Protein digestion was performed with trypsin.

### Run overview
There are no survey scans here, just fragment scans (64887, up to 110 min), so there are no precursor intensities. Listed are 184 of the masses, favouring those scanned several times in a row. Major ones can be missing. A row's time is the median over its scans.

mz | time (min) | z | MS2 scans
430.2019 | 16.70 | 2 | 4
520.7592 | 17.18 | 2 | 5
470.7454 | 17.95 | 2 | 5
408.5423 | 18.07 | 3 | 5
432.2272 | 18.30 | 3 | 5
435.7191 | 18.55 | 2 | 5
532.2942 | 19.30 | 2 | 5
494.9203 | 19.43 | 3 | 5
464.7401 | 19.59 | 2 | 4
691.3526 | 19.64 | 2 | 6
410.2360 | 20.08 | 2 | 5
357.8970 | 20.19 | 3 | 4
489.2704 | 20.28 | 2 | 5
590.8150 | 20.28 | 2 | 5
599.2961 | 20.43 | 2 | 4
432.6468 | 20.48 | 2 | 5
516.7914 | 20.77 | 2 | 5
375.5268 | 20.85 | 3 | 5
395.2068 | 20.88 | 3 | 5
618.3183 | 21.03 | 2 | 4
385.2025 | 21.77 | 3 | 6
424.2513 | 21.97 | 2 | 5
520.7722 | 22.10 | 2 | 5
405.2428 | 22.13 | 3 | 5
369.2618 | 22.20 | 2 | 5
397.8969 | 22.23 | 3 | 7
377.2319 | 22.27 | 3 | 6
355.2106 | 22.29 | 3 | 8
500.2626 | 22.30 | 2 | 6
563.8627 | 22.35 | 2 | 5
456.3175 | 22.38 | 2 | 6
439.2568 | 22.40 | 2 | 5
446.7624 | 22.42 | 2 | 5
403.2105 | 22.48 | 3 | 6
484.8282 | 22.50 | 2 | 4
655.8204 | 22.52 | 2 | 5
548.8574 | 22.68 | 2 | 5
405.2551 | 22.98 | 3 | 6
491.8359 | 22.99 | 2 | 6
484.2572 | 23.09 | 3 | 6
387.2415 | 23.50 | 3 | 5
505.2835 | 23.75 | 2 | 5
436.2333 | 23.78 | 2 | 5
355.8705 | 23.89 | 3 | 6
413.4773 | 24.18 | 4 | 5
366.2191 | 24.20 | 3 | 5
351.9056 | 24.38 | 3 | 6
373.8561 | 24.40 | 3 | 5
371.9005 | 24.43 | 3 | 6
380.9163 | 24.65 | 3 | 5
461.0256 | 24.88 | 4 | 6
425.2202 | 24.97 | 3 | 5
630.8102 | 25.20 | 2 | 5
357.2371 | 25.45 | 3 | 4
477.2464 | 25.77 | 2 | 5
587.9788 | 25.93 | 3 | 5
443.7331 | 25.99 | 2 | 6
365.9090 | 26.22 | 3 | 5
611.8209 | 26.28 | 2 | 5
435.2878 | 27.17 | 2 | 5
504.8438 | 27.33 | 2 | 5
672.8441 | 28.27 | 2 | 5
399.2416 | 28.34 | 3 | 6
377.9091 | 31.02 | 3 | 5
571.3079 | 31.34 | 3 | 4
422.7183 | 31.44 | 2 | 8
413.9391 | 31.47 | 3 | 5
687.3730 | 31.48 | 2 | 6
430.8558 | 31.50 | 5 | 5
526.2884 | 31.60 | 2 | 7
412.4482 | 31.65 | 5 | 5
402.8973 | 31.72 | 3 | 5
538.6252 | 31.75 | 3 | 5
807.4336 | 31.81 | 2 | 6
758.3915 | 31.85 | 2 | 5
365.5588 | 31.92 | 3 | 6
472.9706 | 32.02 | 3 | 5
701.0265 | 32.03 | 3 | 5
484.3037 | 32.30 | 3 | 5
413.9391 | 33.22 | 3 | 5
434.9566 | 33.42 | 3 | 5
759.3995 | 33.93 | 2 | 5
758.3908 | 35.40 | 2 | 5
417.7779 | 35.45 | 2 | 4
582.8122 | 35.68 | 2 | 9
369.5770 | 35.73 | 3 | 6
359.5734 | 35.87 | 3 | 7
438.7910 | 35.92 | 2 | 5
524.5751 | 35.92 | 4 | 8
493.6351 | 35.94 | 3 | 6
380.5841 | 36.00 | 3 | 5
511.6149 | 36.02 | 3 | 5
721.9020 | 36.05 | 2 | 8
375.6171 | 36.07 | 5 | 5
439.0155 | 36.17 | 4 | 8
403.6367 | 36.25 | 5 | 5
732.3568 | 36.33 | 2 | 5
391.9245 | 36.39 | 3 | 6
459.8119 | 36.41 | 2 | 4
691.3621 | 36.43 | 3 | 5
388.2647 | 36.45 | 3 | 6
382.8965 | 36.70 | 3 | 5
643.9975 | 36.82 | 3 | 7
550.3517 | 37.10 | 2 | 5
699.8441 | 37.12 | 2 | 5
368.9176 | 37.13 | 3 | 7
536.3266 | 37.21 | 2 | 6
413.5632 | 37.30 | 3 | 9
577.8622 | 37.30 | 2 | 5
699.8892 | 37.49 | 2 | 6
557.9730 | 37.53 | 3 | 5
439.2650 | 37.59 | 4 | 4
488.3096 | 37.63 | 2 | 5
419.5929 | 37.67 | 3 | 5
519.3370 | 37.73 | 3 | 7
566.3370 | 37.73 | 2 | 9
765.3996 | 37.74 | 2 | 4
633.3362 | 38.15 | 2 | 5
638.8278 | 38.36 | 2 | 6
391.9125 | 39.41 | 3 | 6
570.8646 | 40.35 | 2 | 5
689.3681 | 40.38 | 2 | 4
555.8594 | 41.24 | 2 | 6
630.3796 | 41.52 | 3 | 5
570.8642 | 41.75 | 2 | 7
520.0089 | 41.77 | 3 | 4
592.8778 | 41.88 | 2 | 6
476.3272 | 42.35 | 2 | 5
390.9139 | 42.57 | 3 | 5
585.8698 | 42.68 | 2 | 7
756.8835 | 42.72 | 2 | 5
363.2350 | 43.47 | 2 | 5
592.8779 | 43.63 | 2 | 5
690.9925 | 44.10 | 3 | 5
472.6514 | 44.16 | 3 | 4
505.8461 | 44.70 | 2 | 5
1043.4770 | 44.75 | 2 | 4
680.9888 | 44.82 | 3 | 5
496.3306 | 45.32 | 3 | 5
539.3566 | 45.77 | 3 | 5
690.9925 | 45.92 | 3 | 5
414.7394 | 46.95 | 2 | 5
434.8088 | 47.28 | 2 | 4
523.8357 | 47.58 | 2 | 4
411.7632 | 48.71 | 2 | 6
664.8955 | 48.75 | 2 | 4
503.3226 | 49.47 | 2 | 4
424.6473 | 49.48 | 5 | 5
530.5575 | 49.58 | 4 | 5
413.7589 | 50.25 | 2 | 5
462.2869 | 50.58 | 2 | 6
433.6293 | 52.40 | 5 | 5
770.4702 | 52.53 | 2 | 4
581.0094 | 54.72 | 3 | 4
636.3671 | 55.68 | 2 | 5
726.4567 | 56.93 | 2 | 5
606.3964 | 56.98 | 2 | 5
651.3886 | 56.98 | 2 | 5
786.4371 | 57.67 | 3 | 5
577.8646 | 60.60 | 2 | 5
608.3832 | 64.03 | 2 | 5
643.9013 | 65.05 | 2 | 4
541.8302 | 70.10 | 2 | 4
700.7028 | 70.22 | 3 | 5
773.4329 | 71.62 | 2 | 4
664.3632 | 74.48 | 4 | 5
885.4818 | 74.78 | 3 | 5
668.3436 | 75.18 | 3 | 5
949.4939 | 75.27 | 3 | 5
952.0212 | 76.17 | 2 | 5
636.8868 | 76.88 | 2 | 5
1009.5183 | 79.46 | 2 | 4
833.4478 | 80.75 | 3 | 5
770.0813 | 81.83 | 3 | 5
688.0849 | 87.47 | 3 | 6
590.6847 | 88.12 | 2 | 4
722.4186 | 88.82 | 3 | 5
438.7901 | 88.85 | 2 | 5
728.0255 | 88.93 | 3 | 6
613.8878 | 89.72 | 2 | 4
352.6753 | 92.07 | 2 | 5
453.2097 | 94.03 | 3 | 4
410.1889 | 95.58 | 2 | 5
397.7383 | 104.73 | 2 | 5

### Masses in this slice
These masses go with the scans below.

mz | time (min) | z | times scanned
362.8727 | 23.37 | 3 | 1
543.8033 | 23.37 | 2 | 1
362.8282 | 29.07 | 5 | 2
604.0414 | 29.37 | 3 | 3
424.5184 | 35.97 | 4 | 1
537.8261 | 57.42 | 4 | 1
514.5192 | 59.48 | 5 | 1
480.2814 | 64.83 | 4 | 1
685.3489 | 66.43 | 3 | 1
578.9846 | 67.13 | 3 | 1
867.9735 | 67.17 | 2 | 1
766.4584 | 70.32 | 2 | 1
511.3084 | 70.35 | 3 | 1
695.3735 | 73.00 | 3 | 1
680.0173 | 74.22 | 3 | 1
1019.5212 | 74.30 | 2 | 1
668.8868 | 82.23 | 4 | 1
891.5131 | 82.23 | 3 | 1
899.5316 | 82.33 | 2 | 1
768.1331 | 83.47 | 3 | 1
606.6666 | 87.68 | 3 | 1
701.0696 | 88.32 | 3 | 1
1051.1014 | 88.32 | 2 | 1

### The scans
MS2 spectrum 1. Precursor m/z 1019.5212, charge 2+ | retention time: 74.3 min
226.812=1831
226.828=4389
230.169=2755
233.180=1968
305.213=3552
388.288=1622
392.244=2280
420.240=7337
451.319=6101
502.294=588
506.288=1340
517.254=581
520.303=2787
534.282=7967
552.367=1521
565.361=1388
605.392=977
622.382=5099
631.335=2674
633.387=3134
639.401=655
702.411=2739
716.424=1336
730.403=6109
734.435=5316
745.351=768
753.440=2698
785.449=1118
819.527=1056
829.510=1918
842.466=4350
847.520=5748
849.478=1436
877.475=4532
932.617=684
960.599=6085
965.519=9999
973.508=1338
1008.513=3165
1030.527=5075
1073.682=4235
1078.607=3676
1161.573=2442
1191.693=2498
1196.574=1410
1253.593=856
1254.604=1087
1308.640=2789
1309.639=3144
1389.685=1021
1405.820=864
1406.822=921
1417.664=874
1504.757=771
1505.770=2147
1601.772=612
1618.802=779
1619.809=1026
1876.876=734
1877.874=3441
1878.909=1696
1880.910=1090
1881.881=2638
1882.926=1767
Peak assignments: 451.319 is y1+; 565.361 is y2+; 622.382 is y3+; 785.449 is y4+; 842.466 is y5+; 973.508 is y6+; 1030.527 is y7+; 1161.573 is y8+; 1308.640 is y9+; 1504.757 is y11+; 1618.802 is y12+; 420.240 is b1+; 534.282 is b2+; 631.335 is b3+; 730.403 is b4+; 877.475 is b5+; 1008.513 is b6+; 1196.574 is b8+; 1253.593 is b9+; 1601.772 is y12-NH3+; 517.254 is b2-NH3+; 392.244 is a1+; 506.288 is a2+; 702.411 is a4+; 849.478 is a5+; 305.213 is whole tag; 1254.604 is b9+ isotope; 1309.639 is y9+ isotope; 1619.809 is y12+ isotope
Top hit: (tmtpro)-DNPVFMGMGYGNK(tmtpro)
Estimated confidence: near certain, 99%
Probably co-isolated: (tmtpro)-SQITIILPDNSTK(tmtpro) (2+, m/z 1019.60): 520.303 is b2+; 552.367 is y2+; 633.387 is b3+; 639.401 is y3+; 734.435 is b4+; 753.440 is y4+; 847.520 is b5+; 960.599 is b6+; 965.519 is y6+; 1073.682 is b7+; 1078.607 is y7+; 1191.693 is y8+; 1405.820 is y10+

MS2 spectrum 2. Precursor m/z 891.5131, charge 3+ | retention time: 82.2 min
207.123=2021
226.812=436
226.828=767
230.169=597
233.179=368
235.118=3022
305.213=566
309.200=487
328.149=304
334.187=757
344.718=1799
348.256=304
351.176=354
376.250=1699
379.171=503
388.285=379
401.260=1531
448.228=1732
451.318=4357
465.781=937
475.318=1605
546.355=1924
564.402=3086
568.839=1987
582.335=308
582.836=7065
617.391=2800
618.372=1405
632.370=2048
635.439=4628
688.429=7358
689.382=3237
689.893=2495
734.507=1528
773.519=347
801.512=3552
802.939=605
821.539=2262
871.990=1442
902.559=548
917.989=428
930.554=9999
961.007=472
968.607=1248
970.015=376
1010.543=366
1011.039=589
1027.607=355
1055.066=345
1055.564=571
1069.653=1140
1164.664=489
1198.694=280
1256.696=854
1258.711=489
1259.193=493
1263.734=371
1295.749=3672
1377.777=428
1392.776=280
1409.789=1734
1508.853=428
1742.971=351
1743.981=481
Peak assignments: 451.318 is y1+; 564.402 is y2+; 635.439 is y3+; 734.507 is y4+; 821.539 is y5+; 968.607 is y6+; 1069.653 is y7+; 1198.694 is y8+; 1295.749 is y9+; 1409.789 is y10+; 1508.853 is y11+; 1742.971 is y13+; 871.990 is y13++; 376.250 is b1+; 475.318 is b2+; 546.355 is b3+; 617.391 is b4+; 688.429 is b5+; 801.512 is b6+; 930.554 is b7+; 1027.607 is b8+; 1164.664 is b9+; 582.836 is b9++; 1263.734 is b10+; 632.370 is b10++; 1377.777 is b11+; 970.015 is b16++; 1055.066 is b18++; 1392.776 is y10-NH3+; 917.989 is b15-NH3++; 961.007 is b16-H2O++; 1010.543 is b17-H2O++; 1011.039 is b17-NH3++; 348.256 is a1+; 773.519 is a6+; 902.559 is a7+; 207.123 is internal PH-CO; 235.118 is internal PH; 328.149 is internal PET; 334.187 is internal PHV; 351.176 is internal HVN; 448.228 is internal PHVN; 305.213 is whole tag; 1055.564 is b18++ isotope; 1743.981 is y13+ isotope
Top hit: (tmtpro)-AVAAAIEPHVNPETFSVALK(tmtpro)
Estimated confidence: near certain, 99%

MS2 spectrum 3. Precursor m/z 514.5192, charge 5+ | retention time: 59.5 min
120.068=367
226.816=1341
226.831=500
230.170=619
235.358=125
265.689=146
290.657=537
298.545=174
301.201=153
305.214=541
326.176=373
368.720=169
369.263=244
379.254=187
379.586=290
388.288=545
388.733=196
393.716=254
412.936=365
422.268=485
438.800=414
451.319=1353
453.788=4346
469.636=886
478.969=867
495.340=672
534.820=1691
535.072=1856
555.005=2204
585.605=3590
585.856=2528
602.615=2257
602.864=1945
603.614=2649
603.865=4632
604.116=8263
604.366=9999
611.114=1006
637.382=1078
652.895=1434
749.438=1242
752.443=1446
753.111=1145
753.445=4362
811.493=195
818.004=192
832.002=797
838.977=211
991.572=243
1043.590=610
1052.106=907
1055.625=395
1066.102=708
Peak assignments: no assignments
Top hit: none found

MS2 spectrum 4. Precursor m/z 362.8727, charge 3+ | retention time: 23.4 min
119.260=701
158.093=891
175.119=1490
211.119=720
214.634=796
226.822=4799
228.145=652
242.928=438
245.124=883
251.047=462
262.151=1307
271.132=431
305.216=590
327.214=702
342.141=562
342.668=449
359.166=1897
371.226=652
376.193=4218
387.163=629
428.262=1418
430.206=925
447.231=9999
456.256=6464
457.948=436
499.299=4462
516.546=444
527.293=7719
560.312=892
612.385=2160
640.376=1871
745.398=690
Peak assignments: 175.119 is y1+; 262.151 is y2+; 376.193 is y3+; 447.231 is y4+; 560.312 is y5+; 228.145 is b2+; 327.214 is b3+; 456.256 is b4+; 527.293 is b5+; 640.376 is b6+; 158.093 is y1-NH3+; 245.124 is y2-NH3+; 359.166 is y3-NH3+; 430.206 is y4-NH3+; 211.119 is b2-NH3+; 428.262 is a4+; 499.299 is a5+; 612.385 is a6+
Top hit: ARVEALANSR
Estimated confidence: near certain, 99%

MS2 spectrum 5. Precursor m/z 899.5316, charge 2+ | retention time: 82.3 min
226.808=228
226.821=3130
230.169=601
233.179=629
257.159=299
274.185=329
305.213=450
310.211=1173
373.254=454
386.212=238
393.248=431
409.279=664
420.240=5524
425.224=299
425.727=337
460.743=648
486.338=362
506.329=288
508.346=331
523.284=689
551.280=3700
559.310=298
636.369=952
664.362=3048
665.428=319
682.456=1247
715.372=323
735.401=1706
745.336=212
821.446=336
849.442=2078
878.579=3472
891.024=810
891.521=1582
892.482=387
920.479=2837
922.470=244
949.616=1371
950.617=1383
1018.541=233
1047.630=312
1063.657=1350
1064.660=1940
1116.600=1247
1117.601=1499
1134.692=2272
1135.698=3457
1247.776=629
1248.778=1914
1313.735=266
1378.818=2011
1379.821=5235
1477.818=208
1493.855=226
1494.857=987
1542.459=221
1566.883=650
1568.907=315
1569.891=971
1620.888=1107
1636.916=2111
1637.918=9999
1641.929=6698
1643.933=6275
Peak assignments: 274.185 is y2+; 373.254 is y3+; 486.338 is y4+; 682.456 is y6+; 878.579 is y8+; 949.616 is y9+; 1063.657 is y10+; 1134.692 is y11+; 1247.776 is y12+; 1378.818 is y13+; 420.240 is b1+; 551.280 is b2+; 664.362 is b3+; 735.401 is b4+; 849.442 is b5+; 920.479 is b6+; 1116.600 is b8+; 257.159 is y2-NH3+; 665.428 is y6-NH3+; 523.284 is a2+; 636.369 is a3+; 821.446 is a5+; 892.482 is a6+; 310.211 is internal PVI; 393.248 is internal PVPV; 409.279 is internal VPVI; 506.329 is internal PVPVI; 508.346 is internal PVIVV; 305.213 is whole tag; 950.617 is y9+ isotope; 1117.601 is b8+ isotope
Top hit: (tmtpro)-DMIANAPVPVIVVR
Estimated confidence: near certain, 99%

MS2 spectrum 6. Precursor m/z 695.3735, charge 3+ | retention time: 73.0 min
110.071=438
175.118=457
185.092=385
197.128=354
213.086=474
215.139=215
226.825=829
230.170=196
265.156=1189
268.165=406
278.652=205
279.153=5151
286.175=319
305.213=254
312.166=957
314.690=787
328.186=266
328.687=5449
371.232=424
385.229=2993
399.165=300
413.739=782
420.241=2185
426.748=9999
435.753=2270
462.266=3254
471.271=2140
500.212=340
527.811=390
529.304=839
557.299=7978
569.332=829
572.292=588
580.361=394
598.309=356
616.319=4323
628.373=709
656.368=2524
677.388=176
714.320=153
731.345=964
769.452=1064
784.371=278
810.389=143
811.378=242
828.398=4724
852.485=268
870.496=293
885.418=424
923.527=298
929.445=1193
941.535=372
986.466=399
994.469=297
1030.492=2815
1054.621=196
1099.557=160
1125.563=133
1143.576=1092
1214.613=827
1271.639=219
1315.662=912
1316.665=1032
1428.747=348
Peak assignments: 175.118 is y1+; 616.319 is y5+; 731.345 is y6+; 828.398 is y7+; 929.445 is y8+; 1030.492 is y9+; 1143.576 is y10+; 572.292 is y10++; 1214.613 is y11+; 1315.662 is y12+; 1428.747 is y13+; 420.241 is b1+; 557.299 is b2+; 279.153 is b2++; 656.368 is b3+; 328.687 is b3++; 769.452 is b4+; 385.229 is b4++; 870.496 is b5+; 435.753 is b5++; 941.535 is b6+; 471.271 is b6++; 1054.621 is b7+; 527.811 is b7++; 677.388 is b10++; 312.166 is y3-NH3+; 598.309 is y5-H2O+; 714.320 is y6-NH3+; 810.389 is y7-H2O+; 811.378 is y7-NH3+; 1125.563 is y10-H2O+; 852.485 is b5-H2O+; 426.748 is b5-H2O++; 923.527 is b6-H2O+; 462.266 is b6-H2O++; 569.332 is b8-H2O++; 529.304 is a2+; 628.373 is a3+; 185.092 is internal PD-CO; 197.128 is internal LT-H2O; 213.086 is internal PD; 215.139 is internal LT; 268.165 is internal LTA-H2O; 286.175 is internal LTA; 399.165 is internal PDW; 500.212 is internal TPDW; 110.071 is immonium H; 305.213 is whole tag; 1316.665 is y12+ isotope
Top hit: (tmtpro)-DHVLTALTTPDWTPGR
Estimated confidence: near certain, 99%

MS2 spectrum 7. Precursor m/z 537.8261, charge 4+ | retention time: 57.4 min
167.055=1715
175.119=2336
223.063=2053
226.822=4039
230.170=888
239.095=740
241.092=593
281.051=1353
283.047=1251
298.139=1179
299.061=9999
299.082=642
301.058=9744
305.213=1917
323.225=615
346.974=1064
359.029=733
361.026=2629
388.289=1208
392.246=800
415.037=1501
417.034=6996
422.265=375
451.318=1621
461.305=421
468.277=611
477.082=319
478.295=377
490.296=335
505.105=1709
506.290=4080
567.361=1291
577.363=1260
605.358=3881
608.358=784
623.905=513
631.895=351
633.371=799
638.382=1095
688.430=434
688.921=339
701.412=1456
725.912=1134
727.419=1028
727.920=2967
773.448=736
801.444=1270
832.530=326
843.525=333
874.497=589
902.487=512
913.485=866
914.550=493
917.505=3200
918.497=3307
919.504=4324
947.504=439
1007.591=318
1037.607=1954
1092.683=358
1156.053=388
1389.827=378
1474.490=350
Peak assignments: 451.318 is y1+; 701.412 is y3+; 567.361 is y4++; 623.905 is y5++; 688.430 is y6++; 392.246 is b1+; 506.290 is b2+; 605.358 is b3+; 773.448 is b5+; 902.487 is b6+; 478.295 is a2+; 577.363 is a3+; 874.497 is a6+; 305.213 is whole tag
Top hit: (tmtpro)-SNVPAELK(tmtpro)YSK(tmtpro)
Estimated confidence: near certain, 99%

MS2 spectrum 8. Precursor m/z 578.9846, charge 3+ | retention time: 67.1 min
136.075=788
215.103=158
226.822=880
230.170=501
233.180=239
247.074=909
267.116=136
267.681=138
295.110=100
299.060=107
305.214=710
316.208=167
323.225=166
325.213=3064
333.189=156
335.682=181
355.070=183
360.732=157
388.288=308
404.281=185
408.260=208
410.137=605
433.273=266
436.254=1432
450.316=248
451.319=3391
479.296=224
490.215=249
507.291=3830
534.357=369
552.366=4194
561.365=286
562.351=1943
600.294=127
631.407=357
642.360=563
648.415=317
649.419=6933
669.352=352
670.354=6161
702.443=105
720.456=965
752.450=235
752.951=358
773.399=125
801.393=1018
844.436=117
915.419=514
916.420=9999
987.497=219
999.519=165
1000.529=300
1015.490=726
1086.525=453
Peak assignments: 451.319 is y1+; 552.366 is y2+; 649.419 is y3+; 325.213 is y3++; 720.456 is y4+; 360.732 is y4++; 436.254 is b1+; 507.291 is b2+; 670.354 is b3+; 801.393 is b4+; 916.420 is b5+; 1015.490 is b6+; 1086.525 is b7+; 534.357 is y2-H2O+; 267.681 is y2-H2O++; 631.407 is y3-H2O+; 316.208 is y3-H2O++; 702.443 is y4-H2O+; 408.260 is a1+; 479.296 is a2+; 642.360 is a3+; 773.399 is a4+; 987.497 is a6+; 215.103 is internal DV; 247.074 is internal MD; 267.116 is internal YM-CO; 295.110 is internal YM; 410.137 is internal YMD; 136.075 is immonium Y; 305.214 is whole tag
Top hit: (tmtpro)-MAYMDVAPTK(tmtpro)
Estimated confidence: near certain, 99%

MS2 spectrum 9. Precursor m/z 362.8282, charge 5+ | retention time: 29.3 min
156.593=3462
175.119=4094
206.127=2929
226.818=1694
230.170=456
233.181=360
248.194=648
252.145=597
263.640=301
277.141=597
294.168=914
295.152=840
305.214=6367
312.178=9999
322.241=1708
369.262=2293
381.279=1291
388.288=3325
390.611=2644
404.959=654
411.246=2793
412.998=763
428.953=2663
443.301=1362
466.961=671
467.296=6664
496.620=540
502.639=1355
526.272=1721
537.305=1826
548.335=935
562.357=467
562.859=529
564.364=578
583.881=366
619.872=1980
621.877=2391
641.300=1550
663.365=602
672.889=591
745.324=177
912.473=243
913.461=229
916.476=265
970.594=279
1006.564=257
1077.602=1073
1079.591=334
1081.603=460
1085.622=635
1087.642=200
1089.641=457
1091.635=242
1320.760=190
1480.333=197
Peak assignments: 175.119 is y1+; 312.178 is y2+; 156.593 is y2++; 411.246 is y3+; 206.127 is y3++; 526.272 is y4+; 263.640 is y4++; 641.300 is y5+; 537.305 is y6++; 369.262 is b1++; 390.611 is b2+++; 428.953 is b3+++; 467.296 is b4+++; 294.168 is y2-H2O+; 295.152 is y2-NH3+; 548.335 is internal K(tmtpro)D; 663.365 is internal K(tmtpro)DD; 305.214 is whole tag
Top hit: (tmtpro)-K(tmtpro)K(tmtpro)DDVHR
Estimated confidence: near certain, 99%

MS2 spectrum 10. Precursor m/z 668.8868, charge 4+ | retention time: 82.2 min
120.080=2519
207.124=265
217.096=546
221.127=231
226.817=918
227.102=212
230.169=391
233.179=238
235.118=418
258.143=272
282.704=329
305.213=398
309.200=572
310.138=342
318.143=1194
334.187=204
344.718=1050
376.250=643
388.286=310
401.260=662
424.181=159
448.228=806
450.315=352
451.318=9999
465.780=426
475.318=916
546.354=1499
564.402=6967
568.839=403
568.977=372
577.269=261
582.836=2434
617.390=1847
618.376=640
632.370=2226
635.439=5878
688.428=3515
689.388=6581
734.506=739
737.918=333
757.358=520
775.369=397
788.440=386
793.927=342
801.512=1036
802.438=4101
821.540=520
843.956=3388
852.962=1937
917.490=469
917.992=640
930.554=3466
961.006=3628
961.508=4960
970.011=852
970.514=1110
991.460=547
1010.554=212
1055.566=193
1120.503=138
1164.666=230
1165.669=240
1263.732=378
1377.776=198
Same neutral mass as scan 2, at another charge and at about the same time. Shared peaks include scan 2's b10++, b11+, b16++, y1+, y2+, y3+, y4+ and y5+.
Peak assignments: 451.318 is y1+; 564.402 is y2+; 282.704 is y2++; 635.439 is y3+; 734.506 is y4+; 821.540 is y5+; 376.250 is b1+; 475.318 is b2+; 546.354 is b3+; 617.390 is b4+; 688.428 is b5+; 801.512 is b6+; 930.554 is b7+; 1164.666 is b9+; 582.836 is b9++; 1263.732 is b10+; 632.370 is b10++; 1377.776 is b11+; 689.388 is b11++; 737.918 is b12++; 802.438 is b13++; 852.962 is b14++; 970.011 is b16++; 1055.566 is y17-NH3++; 793.927 is b13-NH3++; 843.956 is b14-H2O++; 917.490 is b15-H2O++; 961.006 is b16-H2O++; 961.508 is b16-NH3++; 207.124 is internal PH-CO; 227.102 is internal EP; 235.118 is internal PH; 258.143 is internal SVA; 334.187 is internal PHV; 448.228 is internal PHVN; 120.080 is immonium F; 305.213 is whole tag; 917.992 is b15-H2O++ isotope; 970.514 is b16++ isotope; 1165.669 is b9+ isotope
Top hit: (tmtpro)-AVAAAIEPHVNPETFSVALK(tmtpro)
Estimated confidence: near certain, 99%

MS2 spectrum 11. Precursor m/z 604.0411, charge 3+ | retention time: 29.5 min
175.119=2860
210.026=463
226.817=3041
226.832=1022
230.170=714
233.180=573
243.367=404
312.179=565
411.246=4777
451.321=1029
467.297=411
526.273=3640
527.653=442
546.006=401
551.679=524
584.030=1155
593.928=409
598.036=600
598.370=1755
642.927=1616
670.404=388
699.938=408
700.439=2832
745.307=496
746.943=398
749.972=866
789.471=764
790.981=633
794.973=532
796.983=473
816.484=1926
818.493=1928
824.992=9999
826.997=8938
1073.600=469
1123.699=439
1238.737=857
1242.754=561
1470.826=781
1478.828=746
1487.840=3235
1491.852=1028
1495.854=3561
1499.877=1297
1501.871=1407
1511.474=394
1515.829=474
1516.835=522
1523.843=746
Same neutral mass as scan 9, in a different charge state and at about the same time. Shared peaks include scan 9's y1+, y2+, y3+ and y4+.
Peak assignments: 175.119 is y1+; 312.179 is y2+; 411.246 is y3+; 526.273 is y4+; 1073.600 is y6+; 642.927 is b3++; 700.439 is b4++; 749.972 is b5++; 598.036 is precursor-H2O+++; 598.370 is precursor-NH3+++
Top hit: (tmtpro)-K(tmtpro)K(tmtpro)DDVHR
Estimated confidence: near certain, 99%

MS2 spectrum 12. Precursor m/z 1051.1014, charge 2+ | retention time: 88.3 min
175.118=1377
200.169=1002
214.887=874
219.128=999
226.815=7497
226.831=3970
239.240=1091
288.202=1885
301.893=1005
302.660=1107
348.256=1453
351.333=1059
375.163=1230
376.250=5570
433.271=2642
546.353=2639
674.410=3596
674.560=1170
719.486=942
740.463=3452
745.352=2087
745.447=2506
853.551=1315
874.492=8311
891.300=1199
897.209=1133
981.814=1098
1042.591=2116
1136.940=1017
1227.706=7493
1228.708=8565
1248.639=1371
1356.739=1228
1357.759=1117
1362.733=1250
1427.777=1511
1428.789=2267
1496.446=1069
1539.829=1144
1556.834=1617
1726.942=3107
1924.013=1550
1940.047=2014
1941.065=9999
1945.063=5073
Peak assignments: 175.118 is y1+; 288.202 is y2+; 740.463 is y6+; 853.551 is y7+; 1227.706 is y10+; 1356.739 is y11+; 1427.777 is y12+; 376.250 is b1+; 433.271 is b2+; 546.353 is b3+; 674.410 is b4+; 745.447 is b5+; 874.492 is b6+; 1248.639 is b9+; 348.256 is a1+; 1042.591 is precursor-NH3++; 375.163 is internal PNY; 1228.708 is y10+ isotope; 1428.789 is y12+ isotope
Top hit: (tmtpro)-AGLQAEPNYLPLLELR
Estimated confidence: near certain, 99%

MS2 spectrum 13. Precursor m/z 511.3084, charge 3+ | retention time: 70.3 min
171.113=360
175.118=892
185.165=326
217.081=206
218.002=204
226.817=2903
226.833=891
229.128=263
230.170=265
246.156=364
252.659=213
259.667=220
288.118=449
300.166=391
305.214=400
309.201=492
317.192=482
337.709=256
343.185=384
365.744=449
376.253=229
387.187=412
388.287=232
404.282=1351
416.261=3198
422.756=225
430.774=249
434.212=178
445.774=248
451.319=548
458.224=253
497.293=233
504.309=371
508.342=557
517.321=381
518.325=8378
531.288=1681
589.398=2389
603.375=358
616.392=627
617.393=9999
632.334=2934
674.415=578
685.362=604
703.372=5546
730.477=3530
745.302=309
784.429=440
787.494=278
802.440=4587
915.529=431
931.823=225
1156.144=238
Peak assignments: 175.118 is y1+; 246.156 is y2+; 317.192 is y3+; 416.261 is y4+; 531.288 is y5+; 632.334 is y6+; 703.372 is y7+; 802.440 is y8+; 915.529 is y9+; 404.282 is b1+; 518.325 is b2+; 617.393 is b3+; 730.477 is b4+; 229.128 is y2-NH3+; 300.166 is y3-NH3+; 685.362 is y7-H2O+; 343.185 is y7-H2O++; 784.429 is y8-H2O+; 589.398 is a3+; 171.113 is internal VA; 217.081 is internal TD; 288.118 is internal ATD; 387.187 is internal VATD; 305.214 is whole tag
Top hit: (tmtpro)-VNVLVATDVAAR
Estimated confidence: near certain, 99%

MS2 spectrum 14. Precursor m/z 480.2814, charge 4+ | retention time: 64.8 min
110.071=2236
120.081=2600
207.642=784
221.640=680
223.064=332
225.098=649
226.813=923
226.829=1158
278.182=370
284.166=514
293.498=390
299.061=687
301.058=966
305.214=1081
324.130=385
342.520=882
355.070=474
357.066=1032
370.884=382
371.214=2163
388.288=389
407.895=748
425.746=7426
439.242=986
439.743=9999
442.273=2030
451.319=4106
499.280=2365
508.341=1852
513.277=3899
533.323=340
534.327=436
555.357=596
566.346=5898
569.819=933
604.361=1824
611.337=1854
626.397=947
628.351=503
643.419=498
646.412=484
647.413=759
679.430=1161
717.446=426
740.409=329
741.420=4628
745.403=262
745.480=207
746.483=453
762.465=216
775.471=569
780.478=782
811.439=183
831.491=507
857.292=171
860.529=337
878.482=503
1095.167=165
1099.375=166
Peak assignments: 451.319 is y1+; 566.346 is y2+; 679.430 is y3+; 780.478 is y4+; 442.273 is b1+; 221.640 is b1++; 555.357 is b2+; 278.182 is b2++; 626.397 is b3+; 741.420 is b4+; 371.214 is b4++; 878.482 is b5+; 439.743 is b5++; 293.498 is b5+++; 513.277 is b6++; 342.520 is b6+++; 569.819 is b7++; 762.465 is y4-H2O+; 611.337 is b8-H2O++; 324.130 is internal ADH; 110.071 is immonium H; 120.081 is immonium F; 305.214 is whole tag
Top hit: (tmtpro)-HLADHFLTIDK(tmtpro)
Estimated confidence: near certain, 99%

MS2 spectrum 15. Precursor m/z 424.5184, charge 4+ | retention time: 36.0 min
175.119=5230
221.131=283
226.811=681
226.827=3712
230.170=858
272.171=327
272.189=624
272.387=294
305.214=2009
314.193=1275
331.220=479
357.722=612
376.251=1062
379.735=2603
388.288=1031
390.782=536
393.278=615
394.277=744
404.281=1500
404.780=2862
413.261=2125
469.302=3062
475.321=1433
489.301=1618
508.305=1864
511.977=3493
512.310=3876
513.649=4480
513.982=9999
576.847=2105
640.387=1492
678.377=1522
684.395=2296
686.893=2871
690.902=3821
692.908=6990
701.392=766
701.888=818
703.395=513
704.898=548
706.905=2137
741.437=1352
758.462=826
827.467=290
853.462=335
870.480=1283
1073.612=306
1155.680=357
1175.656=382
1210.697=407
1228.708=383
Peak assignments: 175.119 is y1+; 331.220 is y2+; 272.189 is y4++; 758.462 is y6+; 379.735 is y6++; 376.251 is b1+; 404.780 is b2++; 469.302 is b3++; 576.847 is b5++; 314.193 is y2-NH3+; 413.261 is y3-NH3+; 640.387 is y5-NH3+; 741.437 is y6-NH3+; 870.480 is y7-NH3+; 305.214 is whole tag
Top hit: (tmtpro)-AK(tmtpro)ETNLVRR
Estimated confidence: near certain, 99%

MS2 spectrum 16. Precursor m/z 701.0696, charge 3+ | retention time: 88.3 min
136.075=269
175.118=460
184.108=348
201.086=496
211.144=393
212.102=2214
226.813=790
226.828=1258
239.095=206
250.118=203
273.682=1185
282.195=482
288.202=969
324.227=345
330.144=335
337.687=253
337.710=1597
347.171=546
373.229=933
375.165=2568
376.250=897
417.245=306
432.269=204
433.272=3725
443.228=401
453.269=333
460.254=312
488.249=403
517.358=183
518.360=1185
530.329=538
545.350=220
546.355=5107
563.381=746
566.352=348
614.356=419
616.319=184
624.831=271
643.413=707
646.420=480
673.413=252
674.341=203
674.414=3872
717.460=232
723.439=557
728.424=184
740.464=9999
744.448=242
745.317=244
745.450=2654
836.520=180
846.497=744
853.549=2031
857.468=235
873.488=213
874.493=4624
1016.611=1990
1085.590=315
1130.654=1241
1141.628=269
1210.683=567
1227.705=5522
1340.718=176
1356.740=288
Same neutral mass as scan 12, in a different charge state and at about the same time. Shared peaks include that scan's b5+, b6+, y1+, y2+, y6+, y7+, y10+ and y11+.
Peak assignments: 175.118 is y1+; 288.202 is y2+; 417.245 is y3+; 530.329 is y4+; 643.413 is y5+; 740.464 is y6+; 853.549 is y7+; 1016.611 is y8+; 1130.654 is y9+; 1227.705 is y10+; 614.356 is y10++; 1356.740 is y11+; 376.250 is b1+; 433.272 is b2+; 546.355 is b3+; 674.414 is b4+; 745.450 is b5+; 874.493 is b6+; 1085.590 is b8+; 723.439 is y6-NH3+; 836.520 is y7-NH3+; 1210.683 is y10-NH3+; 728.424 is b5-NH3+; 857.468 is b6-NH3+; 518.360 is a3+; 646.420 is a4+; 717.460 is a5+; 846.497 is a6+; 184.108 is internal PN-CO; 201.086 is internal AE; 211.144 is internal LP; 212.102 is internal PN; 324.227 is internal LPL; 375.165 is internal PNY; 453.269 is internal PLLE; 488.249 is internal PNYL; 566.352 is internal PLLEL; 136.075 is immonium Y
Top hit: (tmtpro)-AGLQAEPNYLPLLELR
Estimated confidence: near certain, 99%

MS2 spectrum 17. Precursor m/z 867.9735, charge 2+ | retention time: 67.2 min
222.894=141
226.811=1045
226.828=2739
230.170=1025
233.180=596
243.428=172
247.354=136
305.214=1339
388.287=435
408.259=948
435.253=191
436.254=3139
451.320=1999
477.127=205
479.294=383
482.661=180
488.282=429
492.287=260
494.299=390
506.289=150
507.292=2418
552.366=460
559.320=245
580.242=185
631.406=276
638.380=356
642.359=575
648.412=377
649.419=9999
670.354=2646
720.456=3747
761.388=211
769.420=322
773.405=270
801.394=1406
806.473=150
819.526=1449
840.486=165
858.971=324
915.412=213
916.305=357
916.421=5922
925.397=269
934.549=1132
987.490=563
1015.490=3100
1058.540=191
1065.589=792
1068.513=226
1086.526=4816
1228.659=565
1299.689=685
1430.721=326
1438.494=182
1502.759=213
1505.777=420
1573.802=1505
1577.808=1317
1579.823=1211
Same neutral mass as scan 8, at another charge and at about the same time. Shared peaks include scan 8's b4+, b5+, b6+, b7+, y1+, y2+, y3+ and y4+.
Peak assignments: 451.320 is y1+; 552.366 is y2+; 649.419 is y3+; 720.456 is y4+; 819.526 is y5+; 934.549 is y6+; 1065.589 is y7+; 1228.659 is y8+; 1299.689 is y9+; 436.254 is b1+; 507.292 is b2+; 670.354 is b3+; 801.394 is b4+; 916.421 is b5+; 1015.490 is b6+; 1086.526 is b7+; 631.406 is y3-H2O+; 1068.513 is b7-H2O+; 408.259 is a1+; 479.294 is a2+; 642.359 is a3+; 773.405 is a4+; 987.490 is a6+; 858.971 is precursor-H2O++; 305.214 is whole tag
Top hit: (tmtpro)-MAYMDVAPTK(tmtpro)
Estimated confidence: near certain, 99%

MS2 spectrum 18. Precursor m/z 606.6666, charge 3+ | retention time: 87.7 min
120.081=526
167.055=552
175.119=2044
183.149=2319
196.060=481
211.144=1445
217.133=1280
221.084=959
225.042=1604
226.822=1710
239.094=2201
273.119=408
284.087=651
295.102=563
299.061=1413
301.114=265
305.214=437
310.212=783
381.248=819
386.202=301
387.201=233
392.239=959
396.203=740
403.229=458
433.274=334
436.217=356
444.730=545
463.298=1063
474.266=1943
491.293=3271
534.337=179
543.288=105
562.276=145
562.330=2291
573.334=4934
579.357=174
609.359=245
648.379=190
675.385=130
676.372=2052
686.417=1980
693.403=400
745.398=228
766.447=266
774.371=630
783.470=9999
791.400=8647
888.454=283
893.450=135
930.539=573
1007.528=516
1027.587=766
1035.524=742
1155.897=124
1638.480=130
Peak assignments: 175.119 is y1+; 403.229 is y3+; 474.266 is y4+; 573.334 is y5+; 686.417 is y6+; 783.470 is y7+; 392.239 is y7++; 930.539 is y8+; 1027.587 is y9+; 491.293 is b1+; 562.330 is b2+; 676.372 is b3+; 791.400 is b4+; 888.454 is b5+; 1035.524 is b6+; 273.119 is y2-NH3+; 386.202 is y3-NH3+; 766.447 is y7-NH3+; 774.371 is b4-NH3+; 463.298 is a1+; 534.337 is a2+; 648.379 is a3+; 1007.528 is a6+; 183.149 is internal PI-CO; 211.144 is internal PI; 301.114 is internal AND; 310.212 is internal PIV; 381.248 is internal PIVA; 609.359 is internal PIVALD; 120.081 is immonium F; 305.214 is whole tag
Top hit: (tmtpro)-WANDPFPIVALDR
Estimated confidence: near certain, 99%

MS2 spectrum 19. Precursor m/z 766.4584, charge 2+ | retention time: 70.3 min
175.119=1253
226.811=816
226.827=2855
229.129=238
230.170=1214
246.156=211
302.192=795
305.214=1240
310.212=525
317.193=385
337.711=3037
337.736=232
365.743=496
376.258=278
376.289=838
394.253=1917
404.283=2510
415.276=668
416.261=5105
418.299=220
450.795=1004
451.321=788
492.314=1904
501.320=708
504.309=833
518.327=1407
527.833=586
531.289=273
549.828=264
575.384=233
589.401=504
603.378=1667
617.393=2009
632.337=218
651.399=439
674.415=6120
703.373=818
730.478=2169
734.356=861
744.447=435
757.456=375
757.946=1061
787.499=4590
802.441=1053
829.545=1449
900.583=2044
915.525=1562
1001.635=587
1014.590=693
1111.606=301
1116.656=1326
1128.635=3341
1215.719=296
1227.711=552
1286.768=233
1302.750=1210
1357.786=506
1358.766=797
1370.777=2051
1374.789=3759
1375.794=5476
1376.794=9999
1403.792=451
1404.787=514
Same neutral mass as scan 13, in a different charge state and at about the same time. Recurring here: that scan's y2+, y3+, y4+, y5+, y6+, y7+, y8+ and y9+.
Peak assignments: 175.119 is y1+; 246.156 is y2+; 317.193 is y3+; 416.261 is y4+; 531.289 is y5+; 632.337 is y6+; 703.373 is y7+; 802.441 is y8+; 915.525 is y9+; 1014.590 is y10+; 1128.635 is y11+; 404.283 is b1+; 518.327 is b2+; 617.393 is b3+; 730.478 is b4+; 829.545 is b5+; 900.583 is b6+; 1001.635 is b7+; 1116.656 is b8+; 1215.719 is b9+; 1286.768 is b10+; 229.129 is y2-NH3+; 1111.606 is y11-NH3+; 376.289 is a1+; 589.401 is a3+; 757.456 is precursor-H2O++; 757.946 is precursor-NH3++; 305.214 is whole tag
Top hit: (tmtpro)-VNVLVATDVAAR
Estimated confidence: near certain, 99%

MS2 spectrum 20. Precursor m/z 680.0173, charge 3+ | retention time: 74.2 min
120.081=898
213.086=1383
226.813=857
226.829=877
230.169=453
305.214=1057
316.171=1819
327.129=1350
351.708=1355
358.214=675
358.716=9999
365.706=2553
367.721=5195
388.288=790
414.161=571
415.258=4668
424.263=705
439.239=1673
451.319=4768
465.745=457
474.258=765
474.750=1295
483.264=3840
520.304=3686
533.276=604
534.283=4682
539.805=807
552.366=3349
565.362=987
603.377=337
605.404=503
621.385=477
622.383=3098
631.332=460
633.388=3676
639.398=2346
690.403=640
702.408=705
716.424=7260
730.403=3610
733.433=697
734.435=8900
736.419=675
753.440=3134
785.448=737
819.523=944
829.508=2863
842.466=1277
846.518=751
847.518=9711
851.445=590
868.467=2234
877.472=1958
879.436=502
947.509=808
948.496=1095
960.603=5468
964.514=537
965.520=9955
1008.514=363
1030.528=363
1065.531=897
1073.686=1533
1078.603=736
The same neutral mass as scan 1, at another charge and at about the same time. The peaks in common include scan 1's b5+, b6+, y1+, y2+, y3+, y4+, y5+ and y7+.
Peak assignments: 451.319 is y1+; 565.362 is y2+; 622.383 is y3+; 785.448 is y4+; 842.466 is y5+; 1030.528 is y7+; 534.283 is b2+; 631.332 is b3+; 730.403 is b4+; 877.472 is b5+; 1008.514 is b6+; 1065.531 is b7+; 702.408 is a4+; 120.081 is immonium F; 305.214 is whole tag
Top hit: (tmtpro)-DNPVFMGMGYGNK(tmtpro)
Estimated confidence: near certain, 99%
Probably co-isolated: (tmtpro)-SQITIILPDNSTK(tmtpro) (3+, m/z 680.07): 520.304 is b2+; 552.366 is y2+; 633.388 is b3+; 639.398 is y3+; 734.435 is b4+; 753.440 is y4+; 847.518 is b5+; 868.467 is y5+; 960.603 is b6+; 965.520 is y6+; 1073.686 is b7+; 1078.603 is y7+

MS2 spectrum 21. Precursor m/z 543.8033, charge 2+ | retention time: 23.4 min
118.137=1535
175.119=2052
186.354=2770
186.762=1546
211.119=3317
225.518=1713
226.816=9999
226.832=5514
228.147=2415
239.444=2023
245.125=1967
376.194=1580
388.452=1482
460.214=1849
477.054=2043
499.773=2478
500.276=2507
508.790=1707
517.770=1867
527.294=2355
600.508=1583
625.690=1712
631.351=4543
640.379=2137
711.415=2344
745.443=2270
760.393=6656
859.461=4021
The same neutral mass as scan 4, in a different charge state and at about the same time. Shared peaks include that scan's b2+, b5+, b6+, y1+ and y3+.
Peak assignments: 175.119 is y1+; 376.194 is y3+; 631.351 is y6+; 760.393 is y7+; 859.461 is y8+; 228.147 is b2+; 527.294 is b5+; 640.379 is b6+; 711.415 is b7+; 245.125 is y2-NH3+; 499.773 is y9-NH3++; 211.119 is b2-NH3+; 500.276 is y9-NH3++ isotope
Top hit: ARVEALANSR
Estimated confidence: near certain, 99%

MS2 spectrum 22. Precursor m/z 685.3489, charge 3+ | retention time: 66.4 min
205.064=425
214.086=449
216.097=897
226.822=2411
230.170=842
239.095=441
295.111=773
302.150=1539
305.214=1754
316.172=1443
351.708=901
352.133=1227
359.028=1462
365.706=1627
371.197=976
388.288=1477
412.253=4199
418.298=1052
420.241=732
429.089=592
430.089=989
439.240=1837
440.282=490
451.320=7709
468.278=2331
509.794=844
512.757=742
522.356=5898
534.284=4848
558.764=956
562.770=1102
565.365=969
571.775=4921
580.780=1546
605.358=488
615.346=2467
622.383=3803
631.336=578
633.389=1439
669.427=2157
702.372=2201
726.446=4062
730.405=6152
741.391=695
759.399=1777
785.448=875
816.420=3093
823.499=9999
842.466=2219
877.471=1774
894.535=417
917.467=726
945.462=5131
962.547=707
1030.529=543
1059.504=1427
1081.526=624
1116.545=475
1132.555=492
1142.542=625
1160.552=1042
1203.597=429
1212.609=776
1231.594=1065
Against scan 20, this peptide measures about 15.99 Da heavier. Recurring here: scan 20's b4+, b5+, y1+, y2+, y3+, y4+, y5+ and y7+. Shifted by that mass: that scan's b7+ to 1081.526.
Peak assignments: 451.320 is y1+; 565.365 is y2+; 622.383 is y3+; 785.448 is y4+; 842.466 is y5+; 1030.529 is y7+; 420.241 is b1+; 534.284 is b2+; 631.336 is b3+; 730.405 is b4+; 877.471 is b5+; 1081.526 is b7+; 605.358 is y3-NH3+; 352.133 is internal FM(ox)G; 305.214 is whole tag
Top hit: (tmtpro)-DNPVFM(ox)GMGYGNK(tmtpro)
Estimated confidence: near certain, 99%
Probably co-isolated: (tmtpro)-YFSGGENTAPGFAK(tmtpro) (3+, m/z 685.37): 522.356 is y2+; 615.346 is b2+; 669.427 is y3+; 726.446 is y4+; 759.399 is b4+; 816.420 is b5+; 823.499 is y5+; 894.535 is y6+; 945.462 is b6+; 1059.504 is b7+; 1160.552 is b8+; 1231.594 is b9+

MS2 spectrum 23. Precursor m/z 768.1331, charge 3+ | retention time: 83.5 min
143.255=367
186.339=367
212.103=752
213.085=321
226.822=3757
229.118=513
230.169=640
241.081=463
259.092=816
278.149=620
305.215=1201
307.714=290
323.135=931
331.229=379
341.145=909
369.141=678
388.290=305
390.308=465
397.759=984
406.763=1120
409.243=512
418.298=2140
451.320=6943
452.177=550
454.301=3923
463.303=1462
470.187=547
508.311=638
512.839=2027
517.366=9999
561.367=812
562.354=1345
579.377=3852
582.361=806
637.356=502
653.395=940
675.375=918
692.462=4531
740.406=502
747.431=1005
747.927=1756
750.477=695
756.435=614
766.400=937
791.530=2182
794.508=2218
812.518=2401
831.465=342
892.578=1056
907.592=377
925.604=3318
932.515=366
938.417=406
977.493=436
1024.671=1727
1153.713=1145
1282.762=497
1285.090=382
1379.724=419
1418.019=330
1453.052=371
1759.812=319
Peak assignments: 451.320 is y1+; 579.377 is y2+; 692.462 is y3+; 791.530 is y4+; 892.578 is y5+; 418.298 is b1+; 517.366 is b2+; 812.518 is b5+; 925.604 is b6+; 1024.671 is b7+; 1153.713 is b8+; 1282.762 is b9+; 561.367 is y2-H2O+; 562.354 is y2-NH3+; 794.508 is b5-H2O+; 907.592 is b6-H2O+; 229.118 is internal VE; 241.081 is internal EE-H2O; 259.092 is internal EE; 409.243 is internal PPTL; 508.311 is internal PPTLV; 637.356 is internal PPTLVE; 305.215 is whole tag
Top hit: (tmtpro)-IVPPTLVEEQTVLQK(tmtpro)
Estimated confidence: near certain, 99%

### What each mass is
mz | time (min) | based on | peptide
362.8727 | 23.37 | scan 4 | ARVEALANSR
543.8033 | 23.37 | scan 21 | ARVEALANSR
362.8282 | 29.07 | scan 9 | (tmtpro)-K(tmtpro)K(tmtpro)DDVHR
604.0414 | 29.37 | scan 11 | (tmtpro)-K(tmtpro)K(tmtpro)DDVHR
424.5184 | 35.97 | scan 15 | (tmtpro)-AK(tmtpro)ETNLVRR
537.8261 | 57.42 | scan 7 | (tmtpro)-SNVPAELK(tmtpro)YSK(tmtpro)
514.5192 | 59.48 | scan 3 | not assigned
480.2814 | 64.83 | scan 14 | (tmtpro)-HLADHFLTIDK(tmtpro)
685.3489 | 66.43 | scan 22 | (tmtpro)-DNPVFM(ox)GMGYGNK(tmtpro)
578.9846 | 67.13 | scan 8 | (tmtpro)-MAYMDVAPTK(tmtpro)
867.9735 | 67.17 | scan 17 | (tmtpro)-MAYMDVAPTK(tmtpro)
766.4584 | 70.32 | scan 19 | (tmtpro)-VNVLVATDVAAR
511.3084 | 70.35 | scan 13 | (tmtpro)-VNVLVATDVAAR
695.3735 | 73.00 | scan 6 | (tmtpro)-DHVLTALTTPDWTPGR
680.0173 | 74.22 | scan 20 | (tmtpro)-DNPVFMGMGYGNK(tmtpro)
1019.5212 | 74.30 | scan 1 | (tmtpro)-DNPVFMGMGYGNK(tmtpro)
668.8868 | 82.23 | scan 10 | (tmtpro)-AVAAAIEPHVNPETFSVALK(tmtpro)
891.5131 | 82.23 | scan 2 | (tmtpro)-AVAAAIEPHVNPETFSVALK(tmtpro)
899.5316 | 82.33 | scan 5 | (tmtpro)-DMIANAPVPVIVVR
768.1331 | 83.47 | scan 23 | (tmtpro)-IVPPTLVEEQTVLQK(tmtpro)
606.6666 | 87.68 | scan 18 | (tmtpro)-WANDPFPIVALDR
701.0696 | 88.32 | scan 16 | (tmtpro)-AGLQAEPNYLPLLELR
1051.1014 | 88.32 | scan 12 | (tmtpro)-AGLQAEPNYLPLLELR